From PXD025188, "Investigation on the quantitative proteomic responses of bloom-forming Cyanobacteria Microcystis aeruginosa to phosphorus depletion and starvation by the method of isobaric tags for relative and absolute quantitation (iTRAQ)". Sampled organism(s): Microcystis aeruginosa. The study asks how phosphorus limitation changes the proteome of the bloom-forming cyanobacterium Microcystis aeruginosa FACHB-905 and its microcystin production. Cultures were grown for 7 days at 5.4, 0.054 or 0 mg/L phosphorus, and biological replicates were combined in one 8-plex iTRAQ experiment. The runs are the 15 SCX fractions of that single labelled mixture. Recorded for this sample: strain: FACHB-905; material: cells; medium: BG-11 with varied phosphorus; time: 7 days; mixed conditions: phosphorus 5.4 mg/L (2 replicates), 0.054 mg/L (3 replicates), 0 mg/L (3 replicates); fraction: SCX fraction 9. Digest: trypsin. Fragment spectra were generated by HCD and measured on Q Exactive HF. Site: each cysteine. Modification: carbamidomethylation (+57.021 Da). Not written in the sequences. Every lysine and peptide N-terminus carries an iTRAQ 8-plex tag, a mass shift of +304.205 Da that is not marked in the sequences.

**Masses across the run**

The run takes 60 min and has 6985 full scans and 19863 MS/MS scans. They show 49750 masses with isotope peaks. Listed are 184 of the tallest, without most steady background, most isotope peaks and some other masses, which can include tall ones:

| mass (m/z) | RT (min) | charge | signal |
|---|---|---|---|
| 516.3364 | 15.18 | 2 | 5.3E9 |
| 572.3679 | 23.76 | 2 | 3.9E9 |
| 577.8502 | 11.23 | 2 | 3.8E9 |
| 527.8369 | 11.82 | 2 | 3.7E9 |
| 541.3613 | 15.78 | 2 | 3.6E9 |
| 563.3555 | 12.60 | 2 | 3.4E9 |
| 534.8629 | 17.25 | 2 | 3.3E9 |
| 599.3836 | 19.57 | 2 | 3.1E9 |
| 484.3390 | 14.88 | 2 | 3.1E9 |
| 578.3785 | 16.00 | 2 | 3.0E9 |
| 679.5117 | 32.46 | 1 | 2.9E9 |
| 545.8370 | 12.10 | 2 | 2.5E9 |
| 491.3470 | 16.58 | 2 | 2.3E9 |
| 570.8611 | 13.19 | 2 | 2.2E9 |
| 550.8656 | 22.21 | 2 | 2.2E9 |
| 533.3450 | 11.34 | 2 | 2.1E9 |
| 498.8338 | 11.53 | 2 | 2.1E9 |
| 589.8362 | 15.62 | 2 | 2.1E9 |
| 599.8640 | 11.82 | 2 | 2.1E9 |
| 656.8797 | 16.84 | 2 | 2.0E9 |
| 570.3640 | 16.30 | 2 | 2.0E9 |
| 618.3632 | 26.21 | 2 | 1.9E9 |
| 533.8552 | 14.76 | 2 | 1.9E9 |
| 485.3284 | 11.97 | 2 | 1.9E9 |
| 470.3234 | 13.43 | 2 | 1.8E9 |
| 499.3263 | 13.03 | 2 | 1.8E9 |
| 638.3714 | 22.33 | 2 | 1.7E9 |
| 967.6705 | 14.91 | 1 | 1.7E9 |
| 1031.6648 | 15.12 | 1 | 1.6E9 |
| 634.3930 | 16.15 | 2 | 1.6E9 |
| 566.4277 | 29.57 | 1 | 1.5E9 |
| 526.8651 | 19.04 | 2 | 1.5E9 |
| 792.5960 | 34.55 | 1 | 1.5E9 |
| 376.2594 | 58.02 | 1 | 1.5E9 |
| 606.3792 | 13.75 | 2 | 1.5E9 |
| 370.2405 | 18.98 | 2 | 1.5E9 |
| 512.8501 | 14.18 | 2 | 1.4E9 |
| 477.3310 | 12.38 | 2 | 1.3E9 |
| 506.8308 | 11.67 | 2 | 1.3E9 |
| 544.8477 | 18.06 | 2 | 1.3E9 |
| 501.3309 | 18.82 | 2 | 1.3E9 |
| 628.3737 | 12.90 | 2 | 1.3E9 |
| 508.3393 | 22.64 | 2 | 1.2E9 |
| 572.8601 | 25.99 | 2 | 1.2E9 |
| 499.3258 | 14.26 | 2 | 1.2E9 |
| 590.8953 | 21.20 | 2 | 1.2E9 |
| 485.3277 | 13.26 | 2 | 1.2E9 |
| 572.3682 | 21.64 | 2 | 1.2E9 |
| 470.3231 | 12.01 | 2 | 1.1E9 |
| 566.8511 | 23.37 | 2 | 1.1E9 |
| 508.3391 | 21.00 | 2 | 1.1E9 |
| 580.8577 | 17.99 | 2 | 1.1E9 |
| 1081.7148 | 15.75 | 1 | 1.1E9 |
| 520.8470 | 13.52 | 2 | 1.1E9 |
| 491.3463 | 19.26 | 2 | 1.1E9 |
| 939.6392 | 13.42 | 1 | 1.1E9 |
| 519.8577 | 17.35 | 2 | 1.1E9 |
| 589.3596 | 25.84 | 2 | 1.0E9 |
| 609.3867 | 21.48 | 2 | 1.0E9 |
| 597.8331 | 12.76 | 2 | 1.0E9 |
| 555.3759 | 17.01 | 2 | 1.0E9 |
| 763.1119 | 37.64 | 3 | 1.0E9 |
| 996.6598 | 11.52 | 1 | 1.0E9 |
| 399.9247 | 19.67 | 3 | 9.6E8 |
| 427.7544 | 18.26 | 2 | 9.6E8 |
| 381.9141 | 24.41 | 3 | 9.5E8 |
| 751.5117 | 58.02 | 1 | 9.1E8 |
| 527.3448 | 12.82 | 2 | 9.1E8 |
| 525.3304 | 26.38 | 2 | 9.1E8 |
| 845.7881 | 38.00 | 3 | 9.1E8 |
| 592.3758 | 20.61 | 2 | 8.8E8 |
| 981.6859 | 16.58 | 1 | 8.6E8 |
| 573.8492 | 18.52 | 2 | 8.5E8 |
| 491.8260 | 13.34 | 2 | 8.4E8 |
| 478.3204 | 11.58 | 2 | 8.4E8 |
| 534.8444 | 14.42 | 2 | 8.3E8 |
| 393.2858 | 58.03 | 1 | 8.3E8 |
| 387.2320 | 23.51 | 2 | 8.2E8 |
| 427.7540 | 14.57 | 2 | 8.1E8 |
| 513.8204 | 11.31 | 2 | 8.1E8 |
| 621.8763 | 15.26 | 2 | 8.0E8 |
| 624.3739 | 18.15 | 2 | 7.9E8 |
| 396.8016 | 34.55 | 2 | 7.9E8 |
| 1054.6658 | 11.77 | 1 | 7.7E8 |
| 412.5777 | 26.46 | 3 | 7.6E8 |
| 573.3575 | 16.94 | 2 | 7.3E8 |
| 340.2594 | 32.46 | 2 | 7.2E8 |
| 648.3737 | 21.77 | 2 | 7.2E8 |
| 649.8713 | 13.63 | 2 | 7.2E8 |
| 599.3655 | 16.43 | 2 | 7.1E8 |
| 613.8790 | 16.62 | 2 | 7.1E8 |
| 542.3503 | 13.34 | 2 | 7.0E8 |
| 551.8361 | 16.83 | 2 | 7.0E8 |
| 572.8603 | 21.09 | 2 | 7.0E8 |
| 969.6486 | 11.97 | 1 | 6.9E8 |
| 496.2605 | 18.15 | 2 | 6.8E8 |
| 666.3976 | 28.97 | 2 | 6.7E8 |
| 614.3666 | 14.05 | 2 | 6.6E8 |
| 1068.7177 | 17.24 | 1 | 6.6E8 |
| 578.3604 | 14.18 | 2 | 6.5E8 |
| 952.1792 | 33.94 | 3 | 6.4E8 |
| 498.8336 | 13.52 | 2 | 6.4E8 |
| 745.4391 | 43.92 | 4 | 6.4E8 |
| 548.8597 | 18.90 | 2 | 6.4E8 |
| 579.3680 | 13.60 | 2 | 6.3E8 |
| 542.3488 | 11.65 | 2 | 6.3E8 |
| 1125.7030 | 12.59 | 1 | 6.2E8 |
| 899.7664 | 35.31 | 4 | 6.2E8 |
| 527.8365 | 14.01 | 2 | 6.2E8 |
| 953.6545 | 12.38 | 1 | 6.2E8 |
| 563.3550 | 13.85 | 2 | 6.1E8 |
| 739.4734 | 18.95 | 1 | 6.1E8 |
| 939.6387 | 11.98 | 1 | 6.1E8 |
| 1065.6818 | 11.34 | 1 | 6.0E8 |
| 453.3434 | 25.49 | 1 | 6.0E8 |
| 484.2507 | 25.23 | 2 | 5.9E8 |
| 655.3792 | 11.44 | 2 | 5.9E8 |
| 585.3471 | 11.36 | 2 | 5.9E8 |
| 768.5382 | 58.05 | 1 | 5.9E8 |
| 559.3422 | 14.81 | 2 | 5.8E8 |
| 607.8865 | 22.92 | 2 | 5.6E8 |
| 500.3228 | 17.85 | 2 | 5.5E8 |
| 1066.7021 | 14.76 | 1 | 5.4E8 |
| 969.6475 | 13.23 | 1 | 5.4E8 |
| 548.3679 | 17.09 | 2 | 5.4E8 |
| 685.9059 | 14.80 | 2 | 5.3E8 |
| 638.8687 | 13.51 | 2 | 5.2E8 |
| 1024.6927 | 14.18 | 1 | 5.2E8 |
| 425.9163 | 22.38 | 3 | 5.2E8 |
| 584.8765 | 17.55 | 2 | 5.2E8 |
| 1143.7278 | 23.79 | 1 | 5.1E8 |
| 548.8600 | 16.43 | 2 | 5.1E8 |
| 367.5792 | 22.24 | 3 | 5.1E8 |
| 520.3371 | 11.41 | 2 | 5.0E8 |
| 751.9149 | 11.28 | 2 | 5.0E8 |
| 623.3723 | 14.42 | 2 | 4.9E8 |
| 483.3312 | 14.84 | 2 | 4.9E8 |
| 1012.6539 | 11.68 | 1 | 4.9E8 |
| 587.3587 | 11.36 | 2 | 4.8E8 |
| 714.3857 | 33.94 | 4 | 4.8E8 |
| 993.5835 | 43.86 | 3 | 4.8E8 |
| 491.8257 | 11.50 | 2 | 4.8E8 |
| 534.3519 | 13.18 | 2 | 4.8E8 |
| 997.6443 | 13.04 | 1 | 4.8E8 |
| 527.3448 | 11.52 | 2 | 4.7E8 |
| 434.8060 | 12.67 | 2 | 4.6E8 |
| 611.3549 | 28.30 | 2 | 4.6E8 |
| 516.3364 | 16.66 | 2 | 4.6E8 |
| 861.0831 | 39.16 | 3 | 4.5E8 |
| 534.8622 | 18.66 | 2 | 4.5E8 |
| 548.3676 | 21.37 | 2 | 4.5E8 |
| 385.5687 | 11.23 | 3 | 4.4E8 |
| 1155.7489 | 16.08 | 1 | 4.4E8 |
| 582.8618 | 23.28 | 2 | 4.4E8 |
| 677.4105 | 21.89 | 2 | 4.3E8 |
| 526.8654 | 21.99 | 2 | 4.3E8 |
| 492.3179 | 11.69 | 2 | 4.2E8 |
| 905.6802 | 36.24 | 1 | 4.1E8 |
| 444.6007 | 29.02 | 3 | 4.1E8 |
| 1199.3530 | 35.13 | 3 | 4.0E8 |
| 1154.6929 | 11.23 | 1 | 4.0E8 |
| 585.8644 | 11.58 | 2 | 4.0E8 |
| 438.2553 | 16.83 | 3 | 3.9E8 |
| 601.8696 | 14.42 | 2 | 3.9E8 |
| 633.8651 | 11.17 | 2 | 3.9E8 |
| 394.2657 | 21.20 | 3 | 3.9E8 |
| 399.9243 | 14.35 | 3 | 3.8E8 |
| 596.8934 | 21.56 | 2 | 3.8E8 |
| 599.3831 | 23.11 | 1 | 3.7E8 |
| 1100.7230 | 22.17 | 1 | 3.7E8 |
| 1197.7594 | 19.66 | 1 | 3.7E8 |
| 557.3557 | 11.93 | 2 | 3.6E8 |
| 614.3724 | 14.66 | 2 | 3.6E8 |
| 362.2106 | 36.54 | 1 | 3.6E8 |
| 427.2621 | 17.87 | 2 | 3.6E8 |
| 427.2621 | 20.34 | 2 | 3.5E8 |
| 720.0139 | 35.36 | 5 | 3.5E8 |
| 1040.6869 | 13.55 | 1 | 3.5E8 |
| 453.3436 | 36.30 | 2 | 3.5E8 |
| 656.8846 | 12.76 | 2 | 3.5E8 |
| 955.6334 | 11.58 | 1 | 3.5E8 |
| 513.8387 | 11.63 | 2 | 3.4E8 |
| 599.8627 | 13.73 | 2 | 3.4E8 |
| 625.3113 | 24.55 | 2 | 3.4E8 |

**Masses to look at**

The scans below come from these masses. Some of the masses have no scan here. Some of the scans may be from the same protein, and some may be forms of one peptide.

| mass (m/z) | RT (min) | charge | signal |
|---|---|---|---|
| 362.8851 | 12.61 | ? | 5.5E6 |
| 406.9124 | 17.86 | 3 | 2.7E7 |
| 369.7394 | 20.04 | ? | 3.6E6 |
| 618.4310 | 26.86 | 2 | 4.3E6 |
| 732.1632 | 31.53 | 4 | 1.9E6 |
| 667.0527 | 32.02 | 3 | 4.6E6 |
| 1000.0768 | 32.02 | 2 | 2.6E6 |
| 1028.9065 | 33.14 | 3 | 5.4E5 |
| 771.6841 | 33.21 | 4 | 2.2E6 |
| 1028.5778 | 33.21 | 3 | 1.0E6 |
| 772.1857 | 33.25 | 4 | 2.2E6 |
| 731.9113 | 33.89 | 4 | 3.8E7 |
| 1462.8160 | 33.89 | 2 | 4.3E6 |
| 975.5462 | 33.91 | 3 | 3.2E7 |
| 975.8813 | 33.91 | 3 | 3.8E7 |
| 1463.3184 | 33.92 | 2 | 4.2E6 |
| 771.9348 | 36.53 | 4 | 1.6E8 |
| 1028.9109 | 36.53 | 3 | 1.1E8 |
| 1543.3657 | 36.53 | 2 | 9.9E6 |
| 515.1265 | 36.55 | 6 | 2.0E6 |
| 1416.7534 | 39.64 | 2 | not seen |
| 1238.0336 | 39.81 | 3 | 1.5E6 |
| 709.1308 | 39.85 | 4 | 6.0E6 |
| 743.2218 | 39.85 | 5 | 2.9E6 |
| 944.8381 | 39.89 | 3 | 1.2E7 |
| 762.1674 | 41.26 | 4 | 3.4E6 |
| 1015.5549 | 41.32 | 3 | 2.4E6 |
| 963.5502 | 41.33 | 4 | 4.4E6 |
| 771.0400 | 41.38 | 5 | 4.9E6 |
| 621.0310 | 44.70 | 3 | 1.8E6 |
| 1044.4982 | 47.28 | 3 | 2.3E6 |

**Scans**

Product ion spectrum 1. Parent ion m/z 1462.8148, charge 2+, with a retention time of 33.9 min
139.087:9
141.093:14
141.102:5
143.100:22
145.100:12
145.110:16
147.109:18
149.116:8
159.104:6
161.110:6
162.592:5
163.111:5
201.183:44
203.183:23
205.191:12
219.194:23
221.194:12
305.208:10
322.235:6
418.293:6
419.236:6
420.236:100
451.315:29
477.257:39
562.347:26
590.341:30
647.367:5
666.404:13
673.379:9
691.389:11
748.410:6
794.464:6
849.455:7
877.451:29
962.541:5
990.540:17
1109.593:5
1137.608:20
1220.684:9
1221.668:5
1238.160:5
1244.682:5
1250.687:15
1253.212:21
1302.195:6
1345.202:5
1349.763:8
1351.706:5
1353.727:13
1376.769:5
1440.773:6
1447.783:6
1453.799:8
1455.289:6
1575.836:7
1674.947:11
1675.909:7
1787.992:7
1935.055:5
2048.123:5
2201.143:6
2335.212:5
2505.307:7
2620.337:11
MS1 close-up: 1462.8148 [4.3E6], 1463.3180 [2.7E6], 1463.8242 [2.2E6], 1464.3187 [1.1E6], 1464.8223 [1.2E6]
Match: DGITGELFIVQARPETVQSQK - firm, 99%
Annotation:
420.236: b1
451.315: y1
477.257: b2
562.347: a3
590.341: b3
666.404: y3
673.379: b4-18
691.389: b4
748.410: b5
794.464: y4
849.455: a6
877.451: b6
962.541: a7
990.540: b7
1137.608: b8
1220.684: y8
1244.682: y20-17^2+
1250.687: b9
1253.212: y20^2+
1349.763: b10
1376.769: y9
1447.783: y10
1453.799: prec-18^2+
1575.836: y11
1674.947: y12
1787.992: y13
1935.055: y14

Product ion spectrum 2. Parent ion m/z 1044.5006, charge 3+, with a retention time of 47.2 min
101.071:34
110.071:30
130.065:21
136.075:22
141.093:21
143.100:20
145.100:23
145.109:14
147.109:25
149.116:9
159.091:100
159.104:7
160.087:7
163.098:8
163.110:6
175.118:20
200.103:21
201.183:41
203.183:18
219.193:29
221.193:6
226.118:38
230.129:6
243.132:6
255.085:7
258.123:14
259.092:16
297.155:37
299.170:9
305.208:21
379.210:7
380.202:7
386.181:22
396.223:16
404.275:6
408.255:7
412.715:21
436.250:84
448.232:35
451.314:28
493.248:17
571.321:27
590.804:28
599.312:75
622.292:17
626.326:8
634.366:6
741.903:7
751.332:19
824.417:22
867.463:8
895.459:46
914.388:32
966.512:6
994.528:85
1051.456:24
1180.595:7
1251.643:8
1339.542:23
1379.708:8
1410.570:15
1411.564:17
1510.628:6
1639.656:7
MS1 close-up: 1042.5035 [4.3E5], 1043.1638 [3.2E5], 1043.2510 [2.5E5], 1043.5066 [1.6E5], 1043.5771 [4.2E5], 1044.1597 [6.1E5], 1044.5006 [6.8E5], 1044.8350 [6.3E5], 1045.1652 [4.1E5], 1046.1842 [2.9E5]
Match: MYPQAVWAQIEVACQHYEENFGR selected as M+1 - fair, 80%; alternatively MYPQAVWAQIEVACQ(+0.98)HYEENFGR - speculative, 5%; alternatively another sequence or form - speculative, 15%
Annotation (best match):
101.071: imm Q
110.071: imm H
136.075: imm Y
159.091: imm W
175.118: y1
200.103: int QA
226.118: int PQ
230.129: int WA-28
243.132: int IE
258.123: int WA
259.092: int EE
297.155: int PQA
299.170: int QAV
305.208: tag ion
379.210: y3
386.181: int WAQ
396.223: int PQAV
408.255: a1
436.250: b1
493.248: y4
571.321: a2
599.312: b2
622.292: y5
751.332: y6
824.417: b4
867.463: a5
895.459: b5
914.388: y7
994.528: b6
1051.456: y8
1180.595: b7
1251.643: b8
1339.542: y10
1379.708: b9
1410.570: y11
1411.564: y11 M+1

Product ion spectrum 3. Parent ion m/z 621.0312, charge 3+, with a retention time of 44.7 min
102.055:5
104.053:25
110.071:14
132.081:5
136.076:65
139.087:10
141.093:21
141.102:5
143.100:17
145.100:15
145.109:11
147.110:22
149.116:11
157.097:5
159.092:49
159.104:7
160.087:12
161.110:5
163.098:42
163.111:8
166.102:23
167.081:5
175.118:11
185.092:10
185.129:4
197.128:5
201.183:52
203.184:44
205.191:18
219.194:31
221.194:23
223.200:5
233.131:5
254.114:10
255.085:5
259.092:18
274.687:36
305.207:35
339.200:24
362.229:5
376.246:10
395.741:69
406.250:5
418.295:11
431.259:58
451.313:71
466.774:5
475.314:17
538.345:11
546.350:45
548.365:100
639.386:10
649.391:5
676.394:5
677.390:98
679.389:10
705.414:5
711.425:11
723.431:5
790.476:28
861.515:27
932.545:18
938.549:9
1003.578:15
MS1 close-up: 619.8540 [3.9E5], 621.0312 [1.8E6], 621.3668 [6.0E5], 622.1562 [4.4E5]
Match: GIAMIAAAFYPK - firm, 99%
Annotation:
104.053: imm M
136.076: imm Y
274.687: y2^2+
305.207: tag ion
362.229: b1
451.313: y1
475.314: b2
546.350: b3
548.365: y2
649.391: a4
677.390: b4
711.425: y3
790.476: b5
861.515: b6
932.545: b7
1003.578: b8

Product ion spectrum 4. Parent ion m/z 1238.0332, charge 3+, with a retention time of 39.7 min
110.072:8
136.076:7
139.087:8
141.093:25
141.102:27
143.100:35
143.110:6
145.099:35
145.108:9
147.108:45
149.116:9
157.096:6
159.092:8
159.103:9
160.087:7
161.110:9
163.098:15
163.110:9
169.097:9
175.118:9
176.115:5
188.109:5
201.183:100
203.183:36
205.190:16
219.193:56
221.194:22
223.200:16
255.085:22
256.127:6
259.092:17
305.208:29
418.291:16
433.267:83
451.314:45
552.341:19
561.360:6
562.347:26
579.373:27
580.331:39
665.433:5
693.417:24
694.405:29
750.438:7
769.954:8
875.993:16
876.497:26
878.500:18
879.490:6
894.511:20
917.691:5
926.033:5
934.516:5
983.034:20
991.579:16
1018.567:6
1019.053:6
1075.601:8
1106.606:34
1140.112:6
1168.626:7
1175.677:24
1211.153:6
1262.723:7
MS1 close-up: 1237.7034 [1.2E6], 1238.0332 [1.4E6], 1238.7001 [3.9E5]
Match: QFLGQLDKPDVDAIEGLSPAISIDQK selected as M+2 - firm, 99%
Annotation:
141.102: int PA-28
169.097: int PA
256.127: int SPA
305.208: tag ion
433.267: b1
451.314: y1
552.341: a2
561.360: y2-18
562.347: y2-17
579.373: y2
580.331: b2
693.417: b3
750.438: b4
769.954: b8^2+
875.993: b10^2+
876.497: y5-18
878.500: b5
894.511: y5
983.034: b12^2+
991.579: b6
1106.606: b7
1175.677: y8
1262.723: y9

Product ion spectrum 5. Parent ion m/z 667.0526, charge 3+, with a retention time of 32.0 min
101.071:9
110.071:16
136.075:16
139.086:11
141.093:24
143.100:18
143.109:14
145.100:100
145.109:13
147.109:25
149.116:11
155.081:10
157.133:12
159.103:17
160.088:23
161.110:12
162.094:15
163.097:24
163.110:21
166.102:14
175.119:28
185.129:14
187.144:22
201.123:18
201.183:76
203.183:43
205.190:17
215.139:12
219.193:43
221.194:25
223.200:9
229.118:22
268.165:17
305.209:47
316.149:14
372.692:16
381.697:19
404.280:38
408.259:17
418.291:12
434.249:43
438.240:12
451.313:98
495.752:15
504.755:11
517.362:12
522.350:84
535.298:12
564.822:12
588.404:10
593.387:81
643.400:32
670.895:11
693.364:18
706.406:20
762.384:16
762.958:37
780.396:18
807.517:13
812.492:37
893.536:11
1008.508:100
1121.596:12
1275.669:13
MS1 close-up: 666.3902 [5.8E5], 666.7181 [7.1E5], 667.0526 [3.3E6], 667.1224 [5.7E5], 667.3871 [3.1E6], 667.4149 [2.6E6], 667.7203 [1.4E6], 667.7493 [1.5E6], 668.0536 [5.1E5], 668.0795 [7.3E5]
Match: ETGTSLDLATLAAK - firm, 99%
Annotation:
305.209: tag ion
316.149: int SLD
434.249: b1
451.313: y1
522.350: y2
535.298: b2
593.387: y3
693.364: b4
762.384: b5-18
780.396: b5
807.517: y5
1008.508: b7
1121.596: b8
1275.669: b10-18

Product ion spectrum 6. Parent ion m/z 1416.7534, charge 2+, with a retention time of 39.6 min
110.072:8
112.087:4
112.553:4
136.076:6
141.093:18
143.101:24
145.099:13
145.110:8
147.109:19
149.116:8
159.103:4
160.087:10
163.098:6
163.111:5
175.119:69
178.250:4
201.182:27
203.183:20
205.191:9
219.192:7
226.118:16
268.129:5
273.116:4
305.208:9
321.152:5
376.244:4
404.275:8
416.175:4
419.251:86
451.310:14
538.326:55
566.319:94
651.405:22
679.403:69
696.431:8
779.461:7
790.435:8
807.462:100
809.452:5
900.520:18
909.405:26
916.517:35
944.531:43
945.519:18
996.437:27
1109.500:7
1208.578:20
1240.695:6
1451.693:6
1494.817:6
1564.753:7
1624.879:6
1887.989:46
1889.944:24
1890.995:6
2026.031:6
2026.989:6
Match: NFIQHPQVIIEVLSPSTGNYDR selected as M+1 - good, 90%
Annotation:
110.072: imm H
112.087: imm R-17
136.076: imm Y
175.119: y1
226.118: int PQ
273.116: y2-17
419.251: b1
538.326: a2
566.319: b2
651.405: a3
679.403: b3
790.435: b4-17
807.462: b4
909.405: y8
944.531: b5
996.437: y9
1109.500: y10
1208.578: y11
1887.989: y17

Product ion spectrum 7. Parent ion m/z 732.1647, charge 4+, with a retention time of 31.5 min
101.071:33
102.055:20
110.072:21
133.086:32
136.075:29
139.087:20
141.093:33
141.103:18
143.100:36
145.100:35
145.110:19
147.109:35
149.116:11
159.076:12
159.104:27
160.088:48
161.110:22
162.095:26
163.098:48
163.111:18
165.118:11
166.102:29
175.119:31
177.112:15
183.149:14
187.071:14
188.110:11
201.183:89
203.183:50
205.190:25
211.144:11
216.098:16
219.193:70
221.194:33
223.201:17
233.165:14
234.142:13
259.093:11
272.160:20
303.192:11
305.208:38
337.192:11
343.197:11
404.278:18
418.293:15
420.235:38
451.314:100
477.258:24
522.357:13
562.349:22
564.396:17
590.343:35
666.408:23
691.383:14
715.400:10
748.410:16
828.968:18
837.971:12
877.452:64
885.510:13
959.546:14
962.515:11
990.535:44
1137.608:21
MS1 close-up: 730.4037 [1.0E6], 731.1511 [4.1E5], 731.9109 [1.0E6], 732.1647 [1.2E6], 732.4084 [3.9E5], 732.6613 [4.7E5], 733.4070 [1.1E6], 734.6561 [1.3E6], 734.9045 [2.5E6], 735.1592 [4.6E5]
Match: DGITGELFIVQARPETVQSQK selected as M+1 - firm, 99%
Annotation:
101.071: imm Q
102.055: imm E
272.160: int GIT
420.235: b1
451.314: y1
477.258: b2
562.349: a3
590.343: b3
666.408: y3
691.383: b4
715.400: y10-18^2+
748.410: b5
828.968: y12-18^2+
837.971: y12^2+
877.452: b6
885.510: y13-18^2+
990.535: b7
1137.608: b8

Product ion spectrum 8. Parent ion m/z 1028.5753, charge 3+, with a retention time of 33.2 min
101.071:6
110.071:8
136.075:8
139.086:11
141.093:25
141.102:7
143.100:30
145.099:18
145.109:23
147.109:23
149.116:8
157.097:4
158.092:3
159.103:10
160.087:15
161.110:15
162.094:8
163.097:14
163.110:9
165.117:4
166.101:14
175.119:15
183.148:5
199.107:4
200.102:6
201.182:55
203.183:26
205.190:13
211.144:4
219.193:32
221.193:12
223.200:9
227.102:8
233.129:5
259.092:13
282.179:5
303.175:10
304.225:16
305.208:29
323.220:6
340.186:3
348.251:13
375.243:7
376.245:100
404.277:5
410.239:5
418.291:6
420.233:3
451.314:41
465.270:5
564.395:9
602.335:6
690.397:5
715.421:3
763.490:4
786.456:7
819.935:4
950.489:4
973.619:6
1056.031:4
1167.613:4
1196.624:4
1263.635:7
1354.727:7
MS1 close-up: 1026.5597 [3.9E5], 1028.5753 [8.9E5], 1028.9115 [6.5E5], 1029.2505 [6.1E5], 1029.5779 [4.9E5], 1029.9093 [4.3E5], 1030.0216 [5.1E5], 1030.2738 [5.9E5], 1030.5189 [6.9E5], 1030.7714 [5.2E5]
Match: APELAPNQELRDEITEPIAQIK - good, 90%
Annotation:
101.071: imm Q
282.179: int LAP
305.208: tag ion
348.251: a1
376.245: b1
451.314: y1
564.395: y2
602.335: b3
715.421: b4
763.490: y4
786.456: b5
819.935: b12^2+
973.619: y6
1056.031: b16^2+
1196.624: b19^2+
1354.727: y21^2+

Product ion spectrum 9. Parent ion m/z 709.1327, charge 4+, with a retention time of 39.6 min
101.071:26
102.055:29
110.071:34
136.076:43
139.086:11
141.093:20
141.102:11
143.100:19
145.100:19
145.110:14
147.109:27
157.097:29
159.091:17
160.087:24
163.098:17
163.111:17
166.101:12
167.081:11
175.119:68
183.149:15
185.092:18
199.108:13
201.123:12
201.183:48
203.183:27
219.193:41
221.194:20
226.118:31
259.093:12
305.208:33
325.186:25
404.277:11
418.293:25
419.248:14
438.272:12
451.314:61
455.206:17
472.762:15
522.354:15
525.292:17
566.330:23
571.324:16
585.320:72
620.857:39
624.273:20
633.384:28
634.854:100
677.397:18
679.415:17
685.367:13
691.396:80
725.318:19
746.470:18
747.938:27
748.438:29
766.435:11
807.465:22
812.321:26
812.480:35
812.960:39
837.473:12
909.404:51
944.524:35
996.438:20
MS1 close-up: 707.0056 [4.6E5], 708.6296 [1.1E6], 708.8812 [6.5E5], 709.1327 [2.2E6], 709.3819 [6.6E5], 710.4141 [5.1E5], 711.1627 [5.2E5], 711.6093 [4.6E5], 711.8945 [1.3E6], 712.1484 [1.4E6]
Match: NFIQHPQVIIEVLSPSTGNYDR selected as M+2 - firm, 99%
Annotation:
101.071: imm Q
102.055: imm E
110.071: imm H
136.076: imm Y
175.119: y1
325.186: int PQV
438.272: int PQVI
455.206: y8^2+
472.762: b5^2+
566.330: b2
585.320: b7^2+
624.273: y5
634.854: b8^2+
679.415: b3
691.396: b9^2+
725.318: y6
747.938: b10^2+
748.438: b10^2+ M+1
807.465: b4
909.404: y8
944.524: b5
996.438: y9

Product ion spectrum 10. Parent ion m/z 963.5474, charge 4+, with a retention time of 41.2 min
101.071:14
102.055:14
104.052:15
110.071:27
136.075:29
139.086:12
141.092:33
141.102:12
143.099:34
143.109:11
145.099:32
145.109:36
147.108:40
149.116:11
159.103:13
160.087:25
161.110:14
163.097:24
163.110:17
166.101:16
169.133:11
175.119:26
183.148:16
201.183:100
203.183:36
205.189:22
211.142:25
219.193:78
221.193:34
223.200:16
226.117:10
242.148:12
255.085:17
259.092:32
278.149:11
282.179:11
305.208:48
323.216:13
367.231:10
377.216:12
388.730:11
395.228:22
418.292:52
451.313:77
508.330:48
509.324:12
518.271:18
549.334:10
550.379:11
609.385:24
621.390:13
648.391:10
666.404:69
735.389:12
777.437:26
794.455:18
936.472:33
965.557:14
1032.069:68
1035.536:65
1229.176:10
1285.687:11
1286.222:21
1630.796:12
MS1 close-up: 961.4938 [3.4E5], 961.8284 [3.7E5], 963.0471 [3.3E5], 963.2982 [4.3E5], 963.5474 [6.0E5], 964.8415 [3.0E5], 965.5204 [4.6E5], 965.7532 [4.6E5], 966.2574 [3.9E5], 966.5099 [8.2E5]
Match: IMGESNVPLAQADKPPTVILMAGLQ(+0.98)GTGK selected as M+1 - good, 90%
Annotation:
101.071: imm Q
102.055: imm E
104.052: imm M
242.148: int AGL
282.179: int PLA
305.208: tag ion
395.228: int PPTV
418.292: b1
451.313: y1
508.330: y2
549.334: b2
609.385: y3
621.390: int PPTVIL
648.391: y4-18
666.404: y4
735.389: b4
777.437: y5-18
936.472: b6
965.557: y7
1032.069: b14^2+
1035.536: b7
1229.176: b18^2+

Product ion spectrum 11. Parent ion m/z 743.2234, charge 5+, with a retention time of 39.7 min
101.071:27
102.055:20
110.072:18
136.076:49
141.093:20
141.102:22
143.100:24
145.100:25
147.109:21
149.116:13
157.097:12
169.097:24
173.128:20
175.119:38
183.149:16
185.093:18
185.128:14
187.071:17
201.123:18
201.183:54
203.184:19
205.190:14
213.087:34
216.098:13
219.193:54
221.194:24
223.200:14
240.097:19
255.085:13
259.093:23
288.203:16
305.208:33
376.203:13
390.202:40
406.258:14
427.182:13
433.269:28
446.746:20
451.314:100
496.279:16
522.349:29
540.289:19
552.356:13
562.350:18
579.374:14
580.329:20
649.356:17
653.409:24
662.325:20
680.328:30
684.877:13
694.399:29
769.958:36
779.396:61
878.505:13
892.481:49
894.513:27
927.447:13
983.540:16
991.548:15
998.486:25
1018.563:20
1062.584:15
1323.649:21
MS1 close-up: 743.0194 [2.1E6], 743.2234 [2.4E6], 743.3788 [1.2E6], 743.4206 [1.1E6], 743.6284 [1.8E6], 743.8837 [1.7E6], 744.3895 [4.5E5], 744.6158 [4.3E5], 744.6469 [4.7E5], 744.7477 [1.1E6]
Match: QFLGQLDKPDVDAIEGLSPAISIDQK selected as M+2 - good, 90%
Annotation:
101.071: imm Q
102.055: imm E
433.269: b1
451.314: y1
562.350: y2-17
579.374: y2
694.399: y3
769.958: b8^2+
878.505: b5
894.513: y5
1018.563: b13^2+

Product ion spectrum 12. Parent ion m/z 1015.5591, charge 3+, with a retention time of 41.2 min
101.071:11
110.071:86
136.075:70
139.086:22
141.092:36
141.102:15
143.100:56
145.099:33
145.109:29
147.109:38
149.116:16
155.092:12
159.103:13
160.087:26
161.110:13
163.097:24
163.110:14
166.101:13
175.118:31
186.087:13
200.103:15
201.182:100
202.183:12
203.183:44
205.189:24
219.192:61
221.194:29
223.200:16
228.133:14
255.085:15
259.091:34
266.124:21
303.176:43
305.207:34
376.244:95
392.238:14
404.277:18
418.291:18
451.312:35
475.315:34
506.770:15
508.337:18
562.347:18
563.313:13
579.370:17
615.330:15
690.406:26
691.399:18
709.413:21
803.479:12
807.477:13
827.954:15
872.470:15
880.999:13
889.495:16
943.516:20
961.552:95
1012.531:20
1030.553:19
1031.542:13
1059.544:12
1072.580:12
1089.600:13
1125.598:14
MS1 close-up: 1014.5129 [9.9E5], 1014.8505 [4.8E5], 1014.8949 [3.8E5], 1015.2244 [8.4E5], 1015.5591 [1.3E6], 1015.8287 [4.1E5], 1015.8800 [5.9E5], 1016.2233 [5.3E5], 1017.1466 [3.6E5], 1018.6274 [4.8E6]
Match: AVSFYASLVNINAYHQPGVEAGK selected as M+1 - good, 95%
Annotation:
101.071: imm Q
110.071: imm H
136.075: imm Y
305.207: tag ion
376.244: b1
451.312: y1
475.315: b2
508.337: y2
562.347: b3
579.370: y3
690.406: y4-18
691.399: b4-18
709.413: b4
807.477: y5
872.470: b5
943.516: b6
961.552: y7
1012.531: b7-18
1030.553: b7
1072.580: y8-17
1089.600: y8
1125.598: b8-18

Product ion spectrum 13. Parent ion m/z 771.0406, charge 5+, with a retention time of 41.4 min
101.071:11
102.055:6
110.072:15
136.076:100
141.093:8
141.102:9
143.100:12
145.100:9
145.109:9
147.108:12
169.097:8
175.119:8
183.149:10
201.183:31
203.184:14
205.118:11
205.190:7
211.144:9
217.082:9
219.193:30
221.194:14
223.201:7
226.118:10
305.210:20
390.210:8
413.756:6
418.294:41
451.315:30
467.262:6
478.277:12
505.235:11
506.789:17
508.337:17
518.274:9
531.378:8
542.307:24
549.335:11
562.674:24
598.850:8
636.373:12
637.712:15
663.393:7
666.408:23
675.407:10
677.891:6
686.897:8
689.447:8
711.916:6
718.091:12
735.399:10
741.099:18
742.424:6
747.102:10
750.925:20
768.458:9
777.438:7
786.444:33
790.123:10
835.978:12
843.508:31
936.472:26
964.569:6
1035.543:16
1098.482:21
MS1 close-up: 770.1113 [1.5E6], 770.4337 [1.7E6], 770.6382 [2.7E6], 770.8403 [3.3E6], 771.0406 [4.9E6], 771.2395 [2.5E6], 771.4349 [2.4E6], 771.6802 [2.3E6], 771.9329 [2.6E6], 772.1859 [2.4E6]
Match: IMGESNVPLAQ(+0.98)ADKPPTVILMAGLQGTGK selected as M+1 - good, 85%; alternatively another sequence or form - speculative, 15%
Annotation:
101.071: imm Q
102.055: imm E
305.210: tag ion
418.294: b1
451.315: y1
508.337: y2
549.335: b2
666.408: y4
735.399: b4
777.438: y5-17
936.472: b6
964.569: y7
1035.543: b7

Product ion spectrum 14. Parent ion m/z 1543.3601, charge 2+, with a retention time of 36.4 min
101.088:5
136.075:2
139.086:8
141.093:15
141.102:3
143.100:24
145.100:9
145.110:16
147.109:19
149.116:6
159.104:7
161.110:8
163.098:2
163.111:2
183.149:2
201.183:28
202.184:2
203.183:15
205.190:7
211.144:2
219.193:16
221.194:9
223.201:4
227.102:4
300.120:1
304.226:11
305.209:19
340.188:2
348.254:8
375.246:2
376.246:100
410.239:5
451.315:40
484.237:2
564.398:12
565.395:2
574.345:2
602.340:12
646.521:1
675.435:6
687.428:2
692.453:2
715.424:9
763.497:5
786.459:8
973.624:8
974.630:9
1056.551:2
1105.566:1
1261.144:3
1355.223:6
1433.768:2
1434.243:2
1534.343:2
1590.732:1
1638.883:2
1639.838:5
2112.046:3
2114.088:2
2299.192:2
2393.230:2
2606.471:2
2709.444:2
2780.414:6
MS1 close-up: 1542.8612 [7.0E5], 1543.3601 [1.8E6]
Match: APELAPN(+0.98)QELRDEITEPIAQIK selected as M+1 - tentative, 50%; alternatively APELAPNQ(+0.98)ELRDEITEPIAQIK selected as M+1 - tentative, 40%
Annotation (best match):
183.149: int PI-28
211.144: int PI
227.102: int PE
305.209: tag ion
348.254: a1
376.246: b1
410.239: int PIAQ
451.315: y1
564.398: y2
574.345: a3
602.340: b3
675.435: y3-17
687.428: a4
692.453: y3
715.424: b4
763.497: y4
786.459: b5
973.624: y6
974.630: y6 M+1
1261.144: b20^2+
1355.223: y21^2+
1534.343: prec-17^2+
1639.838: b12
2112.046: b16
2393.230: b19
2709.444: y21

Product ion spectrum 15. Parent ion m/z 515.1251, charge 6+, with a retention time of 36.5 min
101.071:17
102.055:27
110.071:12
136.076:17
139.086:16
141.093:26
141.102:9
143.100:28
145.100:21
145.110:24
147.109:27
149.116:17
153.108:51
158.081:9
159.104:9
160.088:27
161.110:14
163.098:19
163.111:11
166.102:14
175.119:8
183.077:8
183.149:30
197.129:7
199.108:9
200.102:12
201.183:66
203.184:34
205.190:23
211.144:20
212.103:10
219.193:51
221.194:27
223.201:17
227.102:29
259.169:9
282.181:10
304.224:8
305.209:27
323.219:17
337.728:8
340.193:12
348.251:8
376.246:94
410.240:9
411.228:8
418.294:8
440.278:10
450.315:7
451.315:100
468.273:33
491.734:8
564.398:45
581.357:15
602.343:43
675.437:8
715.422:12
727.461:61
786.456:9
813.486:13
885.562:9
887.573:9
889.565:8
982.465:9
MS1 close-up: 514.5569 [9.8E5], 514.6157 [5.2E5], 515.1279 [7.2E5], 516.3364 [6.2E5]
Match: APELAPNQELRDEITEPIAQIK selected as M+2 - fair, 65%; alternatively APELAPN(+0.98)QELRDEITEPIAQIK selected as M+1 - speculative, 15%; alternatively APELAPNQELRDEITEPIAQ(+0.98)IK selected as M+1 - speculative, 5%; alternatively another sequence or form - speculative, 15%
Annotation (best match):
101.071: imm Q
102.055: imm E
282.181: int LAP
305.209: tag ion
348.251: a1
376.246: b1
451.315: y1
564.398: y2
602.343: b3
715.422: b4
786.456: b5

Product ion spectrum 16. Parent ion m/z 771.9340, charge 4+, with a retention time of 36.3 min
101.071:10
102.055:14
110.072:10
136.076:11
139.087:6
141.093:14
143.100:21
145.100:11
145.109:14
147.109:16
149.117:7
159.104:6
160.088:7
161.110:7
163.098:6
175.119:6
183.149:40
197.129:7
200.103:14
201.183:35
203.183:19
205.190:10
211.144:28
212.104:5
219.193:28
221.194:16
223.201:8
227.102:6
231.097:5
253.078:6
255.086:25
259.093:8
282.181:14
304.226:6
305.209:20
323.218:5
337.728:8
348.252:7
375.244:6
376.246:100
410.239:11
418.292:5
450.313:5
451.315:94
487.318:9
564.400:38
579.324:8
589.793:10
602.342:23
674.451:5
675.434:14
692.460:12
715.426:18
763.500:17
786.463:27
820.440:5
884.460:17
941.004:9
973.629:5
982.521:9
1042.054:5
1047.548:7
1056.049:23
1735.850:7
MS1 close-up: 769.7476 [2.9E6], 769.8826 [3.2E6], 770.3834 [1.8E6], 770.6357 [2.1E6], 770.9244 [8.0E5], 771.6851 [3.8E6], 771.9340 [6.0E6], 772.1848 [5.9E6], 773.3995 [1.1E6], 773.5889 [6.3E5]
Match: APELAPNQELRDEITEPIAQIK selected as M+1 - firm, 99%
Annotation:
101.071: imm Q
102.055: imm E
183.149: int PI-28
200.103: int AQ
211.144: int PI
212.104: int PN
227.102: int PE
231.097: int TE
282.181: int LAP
305.209: tag ion
348.252: a1
376.246: b1
410.239: int PIAQ
451.315: y1
487.318: y6^2+
564.400: y2
602.342: b3
674.451: y3-18
675.434: y3-17
692.460: y3
715.426: b4
763.500: y4
786.463: b5
884.460: b13^2+
941.004: b14^2+
973.629: y6
982.521: b15-18^2+
1056.049: b16^2+

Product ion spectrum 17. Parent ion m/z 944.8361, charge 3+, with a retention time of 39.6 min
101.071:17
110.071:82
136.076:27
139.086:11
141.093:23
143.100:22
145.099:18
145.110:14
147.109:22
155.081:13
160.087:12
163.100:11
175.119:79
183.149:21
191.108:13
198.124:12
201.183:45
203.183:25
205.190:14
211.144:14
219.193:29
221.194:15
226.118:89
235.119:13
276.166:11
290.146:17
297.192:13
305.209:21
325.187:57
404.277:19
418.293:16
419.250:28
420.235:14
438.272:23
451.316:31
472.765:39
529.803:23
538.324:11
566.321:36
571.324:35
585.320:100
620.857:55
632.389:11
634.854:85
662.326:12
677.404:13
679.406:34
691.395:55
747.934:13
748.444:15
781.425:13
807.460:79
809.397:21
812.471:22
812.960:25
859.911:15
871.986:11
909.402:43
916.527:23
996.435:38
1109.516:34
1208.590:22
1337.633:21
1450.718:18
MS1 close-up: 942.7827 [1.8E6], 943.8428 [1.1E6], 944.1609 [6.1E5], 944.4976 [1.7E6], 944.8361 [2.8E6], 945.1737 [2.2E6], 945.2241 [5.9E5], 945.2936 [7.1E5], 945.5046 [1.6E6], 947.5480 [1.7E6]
Match: NFIQHPQVIIEVLSPSTGNYDR selected as M+1 - firm, 99%
Annotation:
101.071: imm Q
110.071: imm H
136.076: imm Y
175.119: y1
198.124: int PQ-28
226.118: int PQ
235.119: int HP
290.146: y2
325.187: int PQV
419.250: b1
438.272: int PQVI
472.765: b5^2+
538.324: a2
566.321: b2
585.320: b7^2+
634.854: b8^2+
679.406: b3
691.395: b9^2+
747.934: b10^2+
807.460: b4
812.471: b11^2+
909.402: y8
996.435: y9
1109.516: y10
1208.590: y11
1337.633: y12
1450.718: y13

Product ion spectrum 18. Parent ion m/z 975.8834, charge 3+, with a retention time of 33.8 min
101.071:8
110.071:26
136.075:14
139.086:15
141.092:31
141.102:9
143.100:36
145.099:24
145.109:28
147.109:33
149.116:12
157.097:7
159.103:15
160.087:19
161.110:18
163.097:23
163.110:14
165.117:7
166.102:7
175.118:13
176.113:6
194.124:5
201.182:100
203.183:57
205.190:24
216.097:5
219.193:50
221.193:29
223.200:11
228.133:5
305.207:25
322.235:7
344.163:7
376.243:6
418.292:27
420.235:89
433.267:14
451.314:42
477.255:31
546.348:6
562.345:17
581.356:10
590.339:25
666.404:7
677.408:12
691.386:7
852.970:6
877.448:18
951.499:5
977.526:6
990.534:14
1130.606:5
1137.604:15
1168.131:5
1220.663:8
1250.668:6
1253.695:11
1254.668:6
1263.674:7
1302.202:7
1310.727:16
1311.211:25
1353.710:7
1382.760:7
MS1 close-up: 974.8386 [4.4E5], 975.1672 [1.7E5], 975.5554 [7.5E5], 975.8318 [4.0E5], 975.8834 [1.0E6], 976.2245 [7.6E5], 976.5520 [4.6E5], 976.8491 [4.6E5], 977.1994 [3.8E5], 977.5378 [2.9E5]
Match: DGITGELFIVQARPETVQSQK selected as M+1 - firm, 98%
Annotation:
101.071: imm Q
305.207: tag ion
420.235: b1
451.314: y1
477.255: b2
562.345: a3
590.339: b3
666.404: y3
691.386: b4
852.970: b13^2+
877.448: b6
990.534: b7
1137.604: b8
1168.131: y18^2+
1220.663: y8
1250.668: b9

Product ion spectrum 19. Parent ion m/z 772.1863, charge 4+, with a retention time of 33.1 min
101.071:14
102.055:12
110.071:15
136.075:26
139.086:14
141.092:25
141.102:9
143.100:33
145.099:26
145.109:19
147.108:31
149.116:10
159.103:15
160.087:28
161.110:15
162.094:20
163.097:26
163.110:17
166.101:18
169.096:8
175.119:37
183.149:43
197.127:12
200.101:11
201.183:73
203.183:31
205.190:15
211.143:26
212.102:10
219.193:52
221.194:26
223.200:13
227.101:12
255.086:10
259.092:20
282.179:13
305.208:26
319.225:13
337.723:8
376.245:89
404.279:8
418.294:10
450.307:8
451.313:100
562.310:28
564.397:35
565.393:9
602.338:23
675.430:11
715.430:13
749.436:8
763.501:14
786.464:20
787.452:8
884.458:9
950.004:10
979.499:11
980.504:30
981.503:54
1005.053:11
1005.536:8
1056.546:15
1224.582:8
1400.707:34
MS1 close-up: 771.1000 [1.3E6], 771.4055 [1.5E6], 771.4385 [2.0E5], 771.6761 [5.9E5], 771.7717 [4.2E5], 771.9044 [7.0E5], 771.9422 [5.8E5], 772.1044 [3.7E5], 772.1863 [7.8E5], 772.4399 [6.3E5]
Match: APELAPNQELRDEITEPIAQIK selected as M+2 - good, 90%
Annotation:
101.071: imm Q
102.055: imm E
282.179: int LAP
305.208: tag ion
376.245: b1
451.313: y1
564.397: y2
602.338: b3
675.430: y3-17
715.430: b4
763.501: y4
786.464: b5
884.458: b13^2+

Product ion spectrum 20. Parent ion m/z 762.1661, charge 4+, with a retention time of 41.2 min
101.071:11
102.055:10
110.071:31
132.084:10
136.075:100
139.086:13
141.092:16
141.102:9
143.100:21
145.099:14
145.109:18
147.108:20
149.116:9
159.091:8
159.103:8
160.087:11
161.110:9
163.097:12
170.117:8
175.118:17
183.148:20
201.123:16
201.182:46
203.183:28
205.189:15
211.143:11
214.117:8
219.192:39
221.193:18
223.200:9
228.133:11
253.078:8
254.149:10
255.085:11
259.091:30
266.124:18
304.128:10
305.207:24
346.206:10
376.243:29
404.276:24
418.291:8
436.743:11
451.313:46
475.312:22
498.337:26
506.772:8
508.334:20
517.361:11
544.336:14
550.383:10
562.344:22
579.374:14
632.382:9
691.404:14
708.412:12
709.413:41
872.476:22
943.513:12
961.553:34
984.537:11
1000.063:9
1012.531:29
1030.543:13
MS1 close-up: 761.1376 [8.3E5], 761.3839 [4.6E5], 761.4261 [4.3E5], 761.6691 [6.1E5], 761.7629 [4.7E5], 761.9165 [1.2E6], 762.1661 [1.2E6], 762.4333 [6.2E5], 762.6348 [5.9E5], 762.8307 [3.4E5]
Match: AVSFYASLVNINAYHQPGVEAGK selected as M+2 - fair, 70%; alternatively AVSFYASLVN(+0.98)INAYHQPGVEAGK selected as M+1 - speculative, 15%; alternatively AVSFYASLVNIN(+0.98)AYHQPGVEAGK selected as M+1 - speculative, 10%
Annotation (best match):
101.071: imm Q
102.055: imm E
110.071: imm H
136.075: imm Y
201.123: int SL
214.117: int VN
228.133: int NI
254.149: int PGV
266.124: int HQ
305.207: tag ion
376.243: b1
451.313: y1
475.312: b2
508.334: y2
544.336: b3-18
562.344: b3
579.374: y3
691.404: b4-18
708.412: y4
709.413: b4
872.476: b5
943.513: b6
961.553: y7
1012.531: b7-18
1030.543: b7

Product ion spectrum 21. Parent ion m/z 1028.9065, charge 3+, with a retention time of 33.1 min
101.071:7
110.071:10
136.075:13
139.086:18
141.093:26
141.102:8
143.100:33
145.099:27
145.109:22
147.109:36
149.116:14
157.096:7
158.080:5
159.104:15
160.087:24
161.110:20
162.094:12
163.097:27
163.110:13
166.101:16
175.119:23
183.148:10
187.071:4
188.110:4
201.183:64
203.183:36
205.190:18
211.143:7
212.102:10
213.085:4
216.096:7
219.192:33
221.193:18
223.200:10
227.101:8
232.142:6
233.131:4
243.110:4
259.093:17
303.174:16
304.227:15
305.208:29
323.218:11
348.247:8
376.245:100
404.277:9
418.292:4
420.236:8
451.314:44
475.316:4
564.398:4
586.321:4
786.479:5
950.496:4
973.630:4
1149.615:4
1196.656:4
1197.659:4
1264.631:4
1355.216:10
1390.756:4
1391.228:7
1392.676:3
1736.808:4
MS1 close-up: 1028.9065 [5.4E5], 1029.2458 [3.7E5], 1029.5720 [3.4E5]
Match: unknown

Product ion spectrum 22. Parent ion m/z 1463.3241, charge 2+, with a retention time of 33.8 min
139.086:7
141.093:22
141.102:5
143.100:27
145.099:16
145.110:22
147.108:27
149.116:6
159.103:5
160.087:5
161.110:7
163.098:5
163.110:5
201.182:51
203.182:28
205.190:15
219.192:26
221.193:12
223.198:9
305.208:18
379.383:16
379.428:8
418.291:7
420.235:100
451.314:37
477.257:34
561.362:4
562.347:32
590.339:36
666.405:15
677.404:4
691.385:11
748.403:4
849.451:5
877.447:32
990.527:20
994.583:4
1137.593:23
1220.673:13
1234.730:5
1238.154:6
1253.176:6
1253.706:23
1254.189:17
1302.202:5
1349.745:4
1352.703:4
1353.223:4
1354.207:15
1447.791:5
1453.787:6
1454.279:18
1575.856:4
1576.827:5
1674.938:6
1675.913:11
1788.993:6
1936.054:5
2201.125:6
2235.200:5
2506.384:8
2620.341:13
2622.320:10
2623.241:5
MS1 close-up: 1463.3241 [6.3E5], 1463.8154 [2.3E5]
Relative to scan 1, the neutral mass is about 1.02 Da heavier. Shared peaks include that scan's b6, b7, b8, b10, y1, y3, y8 and y10. Shifted by that mass: scan 1's y11 to 1576.827, y13 to 1788.993, y14 to 1936.054.
Match: DGITGELFIVQ(+0.98)ARPETVQSQK - fair, 80%; alternatively DGITGELFIVQARPETVQSQK selected as M+1 - speculative, 5%
Annotation (best match):
305.208: tag ion
420.235: b1
451.314: y1
477.257: b2
561.362: y2-18
562.347: a3
590.339: b3
666.405: y3
691.385: b4
748.403: b5
849.451: a6
877.447: b6
990.527: b7
994.583: y6
1137.593: b8
1220.673: y8
1238.154: b20^2+
1349.745: b10
1447.791: y10
1454.279: prec-18^2+
1576.827: y11
1675.913: y12
1788.993: y13
1936.054: y14
2235.200: y17
2506.384: y20

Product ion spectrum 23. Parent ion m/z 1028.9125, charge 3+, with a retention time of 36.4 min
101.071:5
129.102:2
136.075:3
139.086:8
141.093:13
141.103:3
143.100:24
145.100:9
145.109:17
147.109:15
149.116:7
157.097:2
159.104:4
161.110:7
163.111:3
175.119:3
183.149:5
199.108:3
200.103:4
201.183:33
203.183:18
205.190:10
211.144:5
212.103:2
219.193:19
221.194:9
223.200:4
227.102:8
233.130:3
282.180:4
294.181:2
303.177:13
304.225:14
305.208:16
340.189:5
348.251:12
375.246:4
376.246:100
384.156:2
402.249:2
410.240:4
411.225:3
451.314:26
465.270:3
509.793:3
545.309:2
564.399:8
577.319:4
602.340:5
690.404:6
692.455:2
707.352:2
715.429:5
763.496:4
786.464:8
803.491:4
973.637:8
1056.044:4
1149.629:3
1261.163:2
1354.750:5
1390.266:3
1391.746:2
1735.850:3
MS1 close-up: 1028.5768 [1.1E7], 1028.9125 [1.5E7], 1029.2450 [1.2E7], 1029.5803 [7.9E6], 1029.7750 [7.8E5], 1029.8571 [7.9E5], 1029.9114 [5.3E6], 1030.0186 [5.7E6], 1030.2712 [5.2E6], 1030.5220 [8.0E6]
Match: APELAPNQELRDEITEPIAQIK selected as M+1 - good, 90%
Annotation:
101.071: imm Q
282.180: int LAP
348.251: a1
376.246: b1
410.240: int PIAQ
411.225: int PELA
451.314: y1
564.399: y2
602.340: b3
692.455: y3
715.429: b4
763.496: y4
786.464: b5
973.637: y6
1056.044: b16^2+
1149.629: y17^2+
1354.750: y21^2+

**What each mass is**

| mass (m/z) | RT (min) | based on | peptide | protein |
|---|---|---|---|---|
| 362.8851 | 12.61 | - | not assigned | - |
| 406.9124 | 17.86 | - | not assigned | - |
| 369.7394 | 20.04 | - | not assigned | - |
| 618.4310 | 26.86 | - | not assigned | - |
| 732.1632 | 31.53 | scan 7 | DGITGELFIVQARPETVQSQK selected as M+1 | Phosphoenolpyruvate synthase (B0JM67) |
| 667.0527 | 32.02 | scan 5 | ETGTSLDLATLAAK | pgi |
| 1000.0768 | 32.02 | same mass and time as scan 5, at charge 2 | ETGTSLDLATLAAK | pgi |
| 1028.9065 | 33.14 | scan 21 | not assigned | - |
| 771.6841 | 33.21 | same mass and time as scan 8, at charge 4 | APELAPNQELRDEITEPIAQIK | pgi |
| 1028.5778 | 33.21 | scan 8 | APELAPNQELRDEITEPIAQIK | pgi |
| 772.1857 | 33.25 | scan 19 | APELAPNQELRDEITEPIAQIK selected as M+2 | pgi |
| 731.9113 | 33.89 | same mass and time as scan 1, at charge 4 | DGITGELFIVQARPETVQSQK | Phosphoenolpyruvate synthase (B0JM67) |
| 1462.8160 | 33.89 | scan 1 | DGITGELFIVQARPETVQSQK | Phosphoenolpyruvate synthase (B0JM67) |
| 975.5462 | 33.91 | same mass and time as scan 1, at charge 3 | DGITGELFIVQARPETVQSQK | Phosphoenolpyruvate synthase (B0JM67) |
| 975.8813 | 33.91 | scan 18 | DGITGELFIVQARPETVQSQK selected as M+1 | Phosphoenolpyruvate synthase (B0JM67) |
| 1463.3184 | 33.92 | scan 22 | DGITGELFIVQ(+0.98)ARPETVQSQK (uncertain) | Phosphoenolpyruvate synthase (B0JM67) |
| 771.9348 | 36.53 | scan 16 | APELAPNQELRDEITEPIAQIK selected as M+1 | pgi |
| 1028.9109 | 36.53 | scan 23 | APELAPNQELRDEITEPIAQIK selected as M+1 | pgi |
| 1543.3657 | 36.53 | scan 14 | APELAPN(+0.98)QELRDEITEPIAQIK selected as M+1 (uncertain) | pgi |
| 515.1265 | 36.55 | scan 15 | APELAPNQELRDEITEPIAQIK selected as M+2 (uncertain) | pgi |
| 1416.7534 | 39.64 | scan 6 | NFIQHPQVIIEVLSPSTGNYDR selected as M+1 | Putative restriction endonuclease domain-containing protein (B0JWJ6) |
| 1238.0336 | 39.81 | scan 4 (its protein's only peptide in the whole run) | QFLGQLDKPDVDAIEGLSPAISIDQK selected as M+2 | uvrA (rests on one peptide) |
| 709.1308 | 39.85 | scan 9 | NFIQHPQVIIEVLSPSTGNYDR selected as M+2 | Putative restriction endonuclease domain-containing protein (B0JWJ6) |
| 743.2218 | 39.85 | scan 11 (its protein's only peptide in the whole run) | QFLGQLDKPDVDAIEGLSPAISIDQK selected as M+2 | uvrA (rests on one peptide) |
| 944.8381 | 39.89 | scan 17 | NFIQHPQVIIEVLSPSTGNYDR selected as M+1 | Putative restriction endonuclease domain-containing protein (B0JWJ6) |
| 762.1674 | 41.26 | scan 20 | AVSFYASLVNINAYHQPGVEAGK selected as M+2 (uncertain) | pgi |
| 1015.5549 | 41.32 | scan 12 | AVSFYASLVNINAYHQPGVEAGK selected as M+1 | pgi |
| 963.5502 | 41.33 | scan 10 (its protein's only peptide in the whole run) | IMGESNVPLAQADKPPTVILMAGLQ(+0.98)GTGK selected as M+1 | ffh (rests on one peptide) |
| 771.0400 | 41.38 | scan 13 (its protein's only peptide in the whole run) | IMGESNVPLAQ(+0.98)ADKPPTVILMAGLQGTGK selected as M+1 | ffh (rests on one peptide) |
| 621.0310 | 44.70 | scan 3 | GIAMIAAAFYPK | Phosphoenolpyruvate synthase (B0JM67) |
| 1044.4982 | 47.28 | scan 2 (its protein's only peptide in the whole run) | MYPQAVWAQIEVACQHYEENFGR selected as M+1 (uncertain) | Glycoside hydrolase family 57 (B0JK51) (rests on one peptide) |

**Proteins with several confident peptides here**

- Scans 1, 3, 7, 18 and 22: 2 peptides of Phosphoenolpyruvate synthase (MAE_02620, B0JM67). These scans cover residues 340-360 and 581-592 of its 813 residues.
- Scans 5, 8, 12, 14, 15, 16, 19, 20 and 23: 3 peptides of Glucose-6-phosphate isomerase (pgi, B0JVE7). These scans cover residues 74-95, 429-451 and 470-483 of its 524 residues.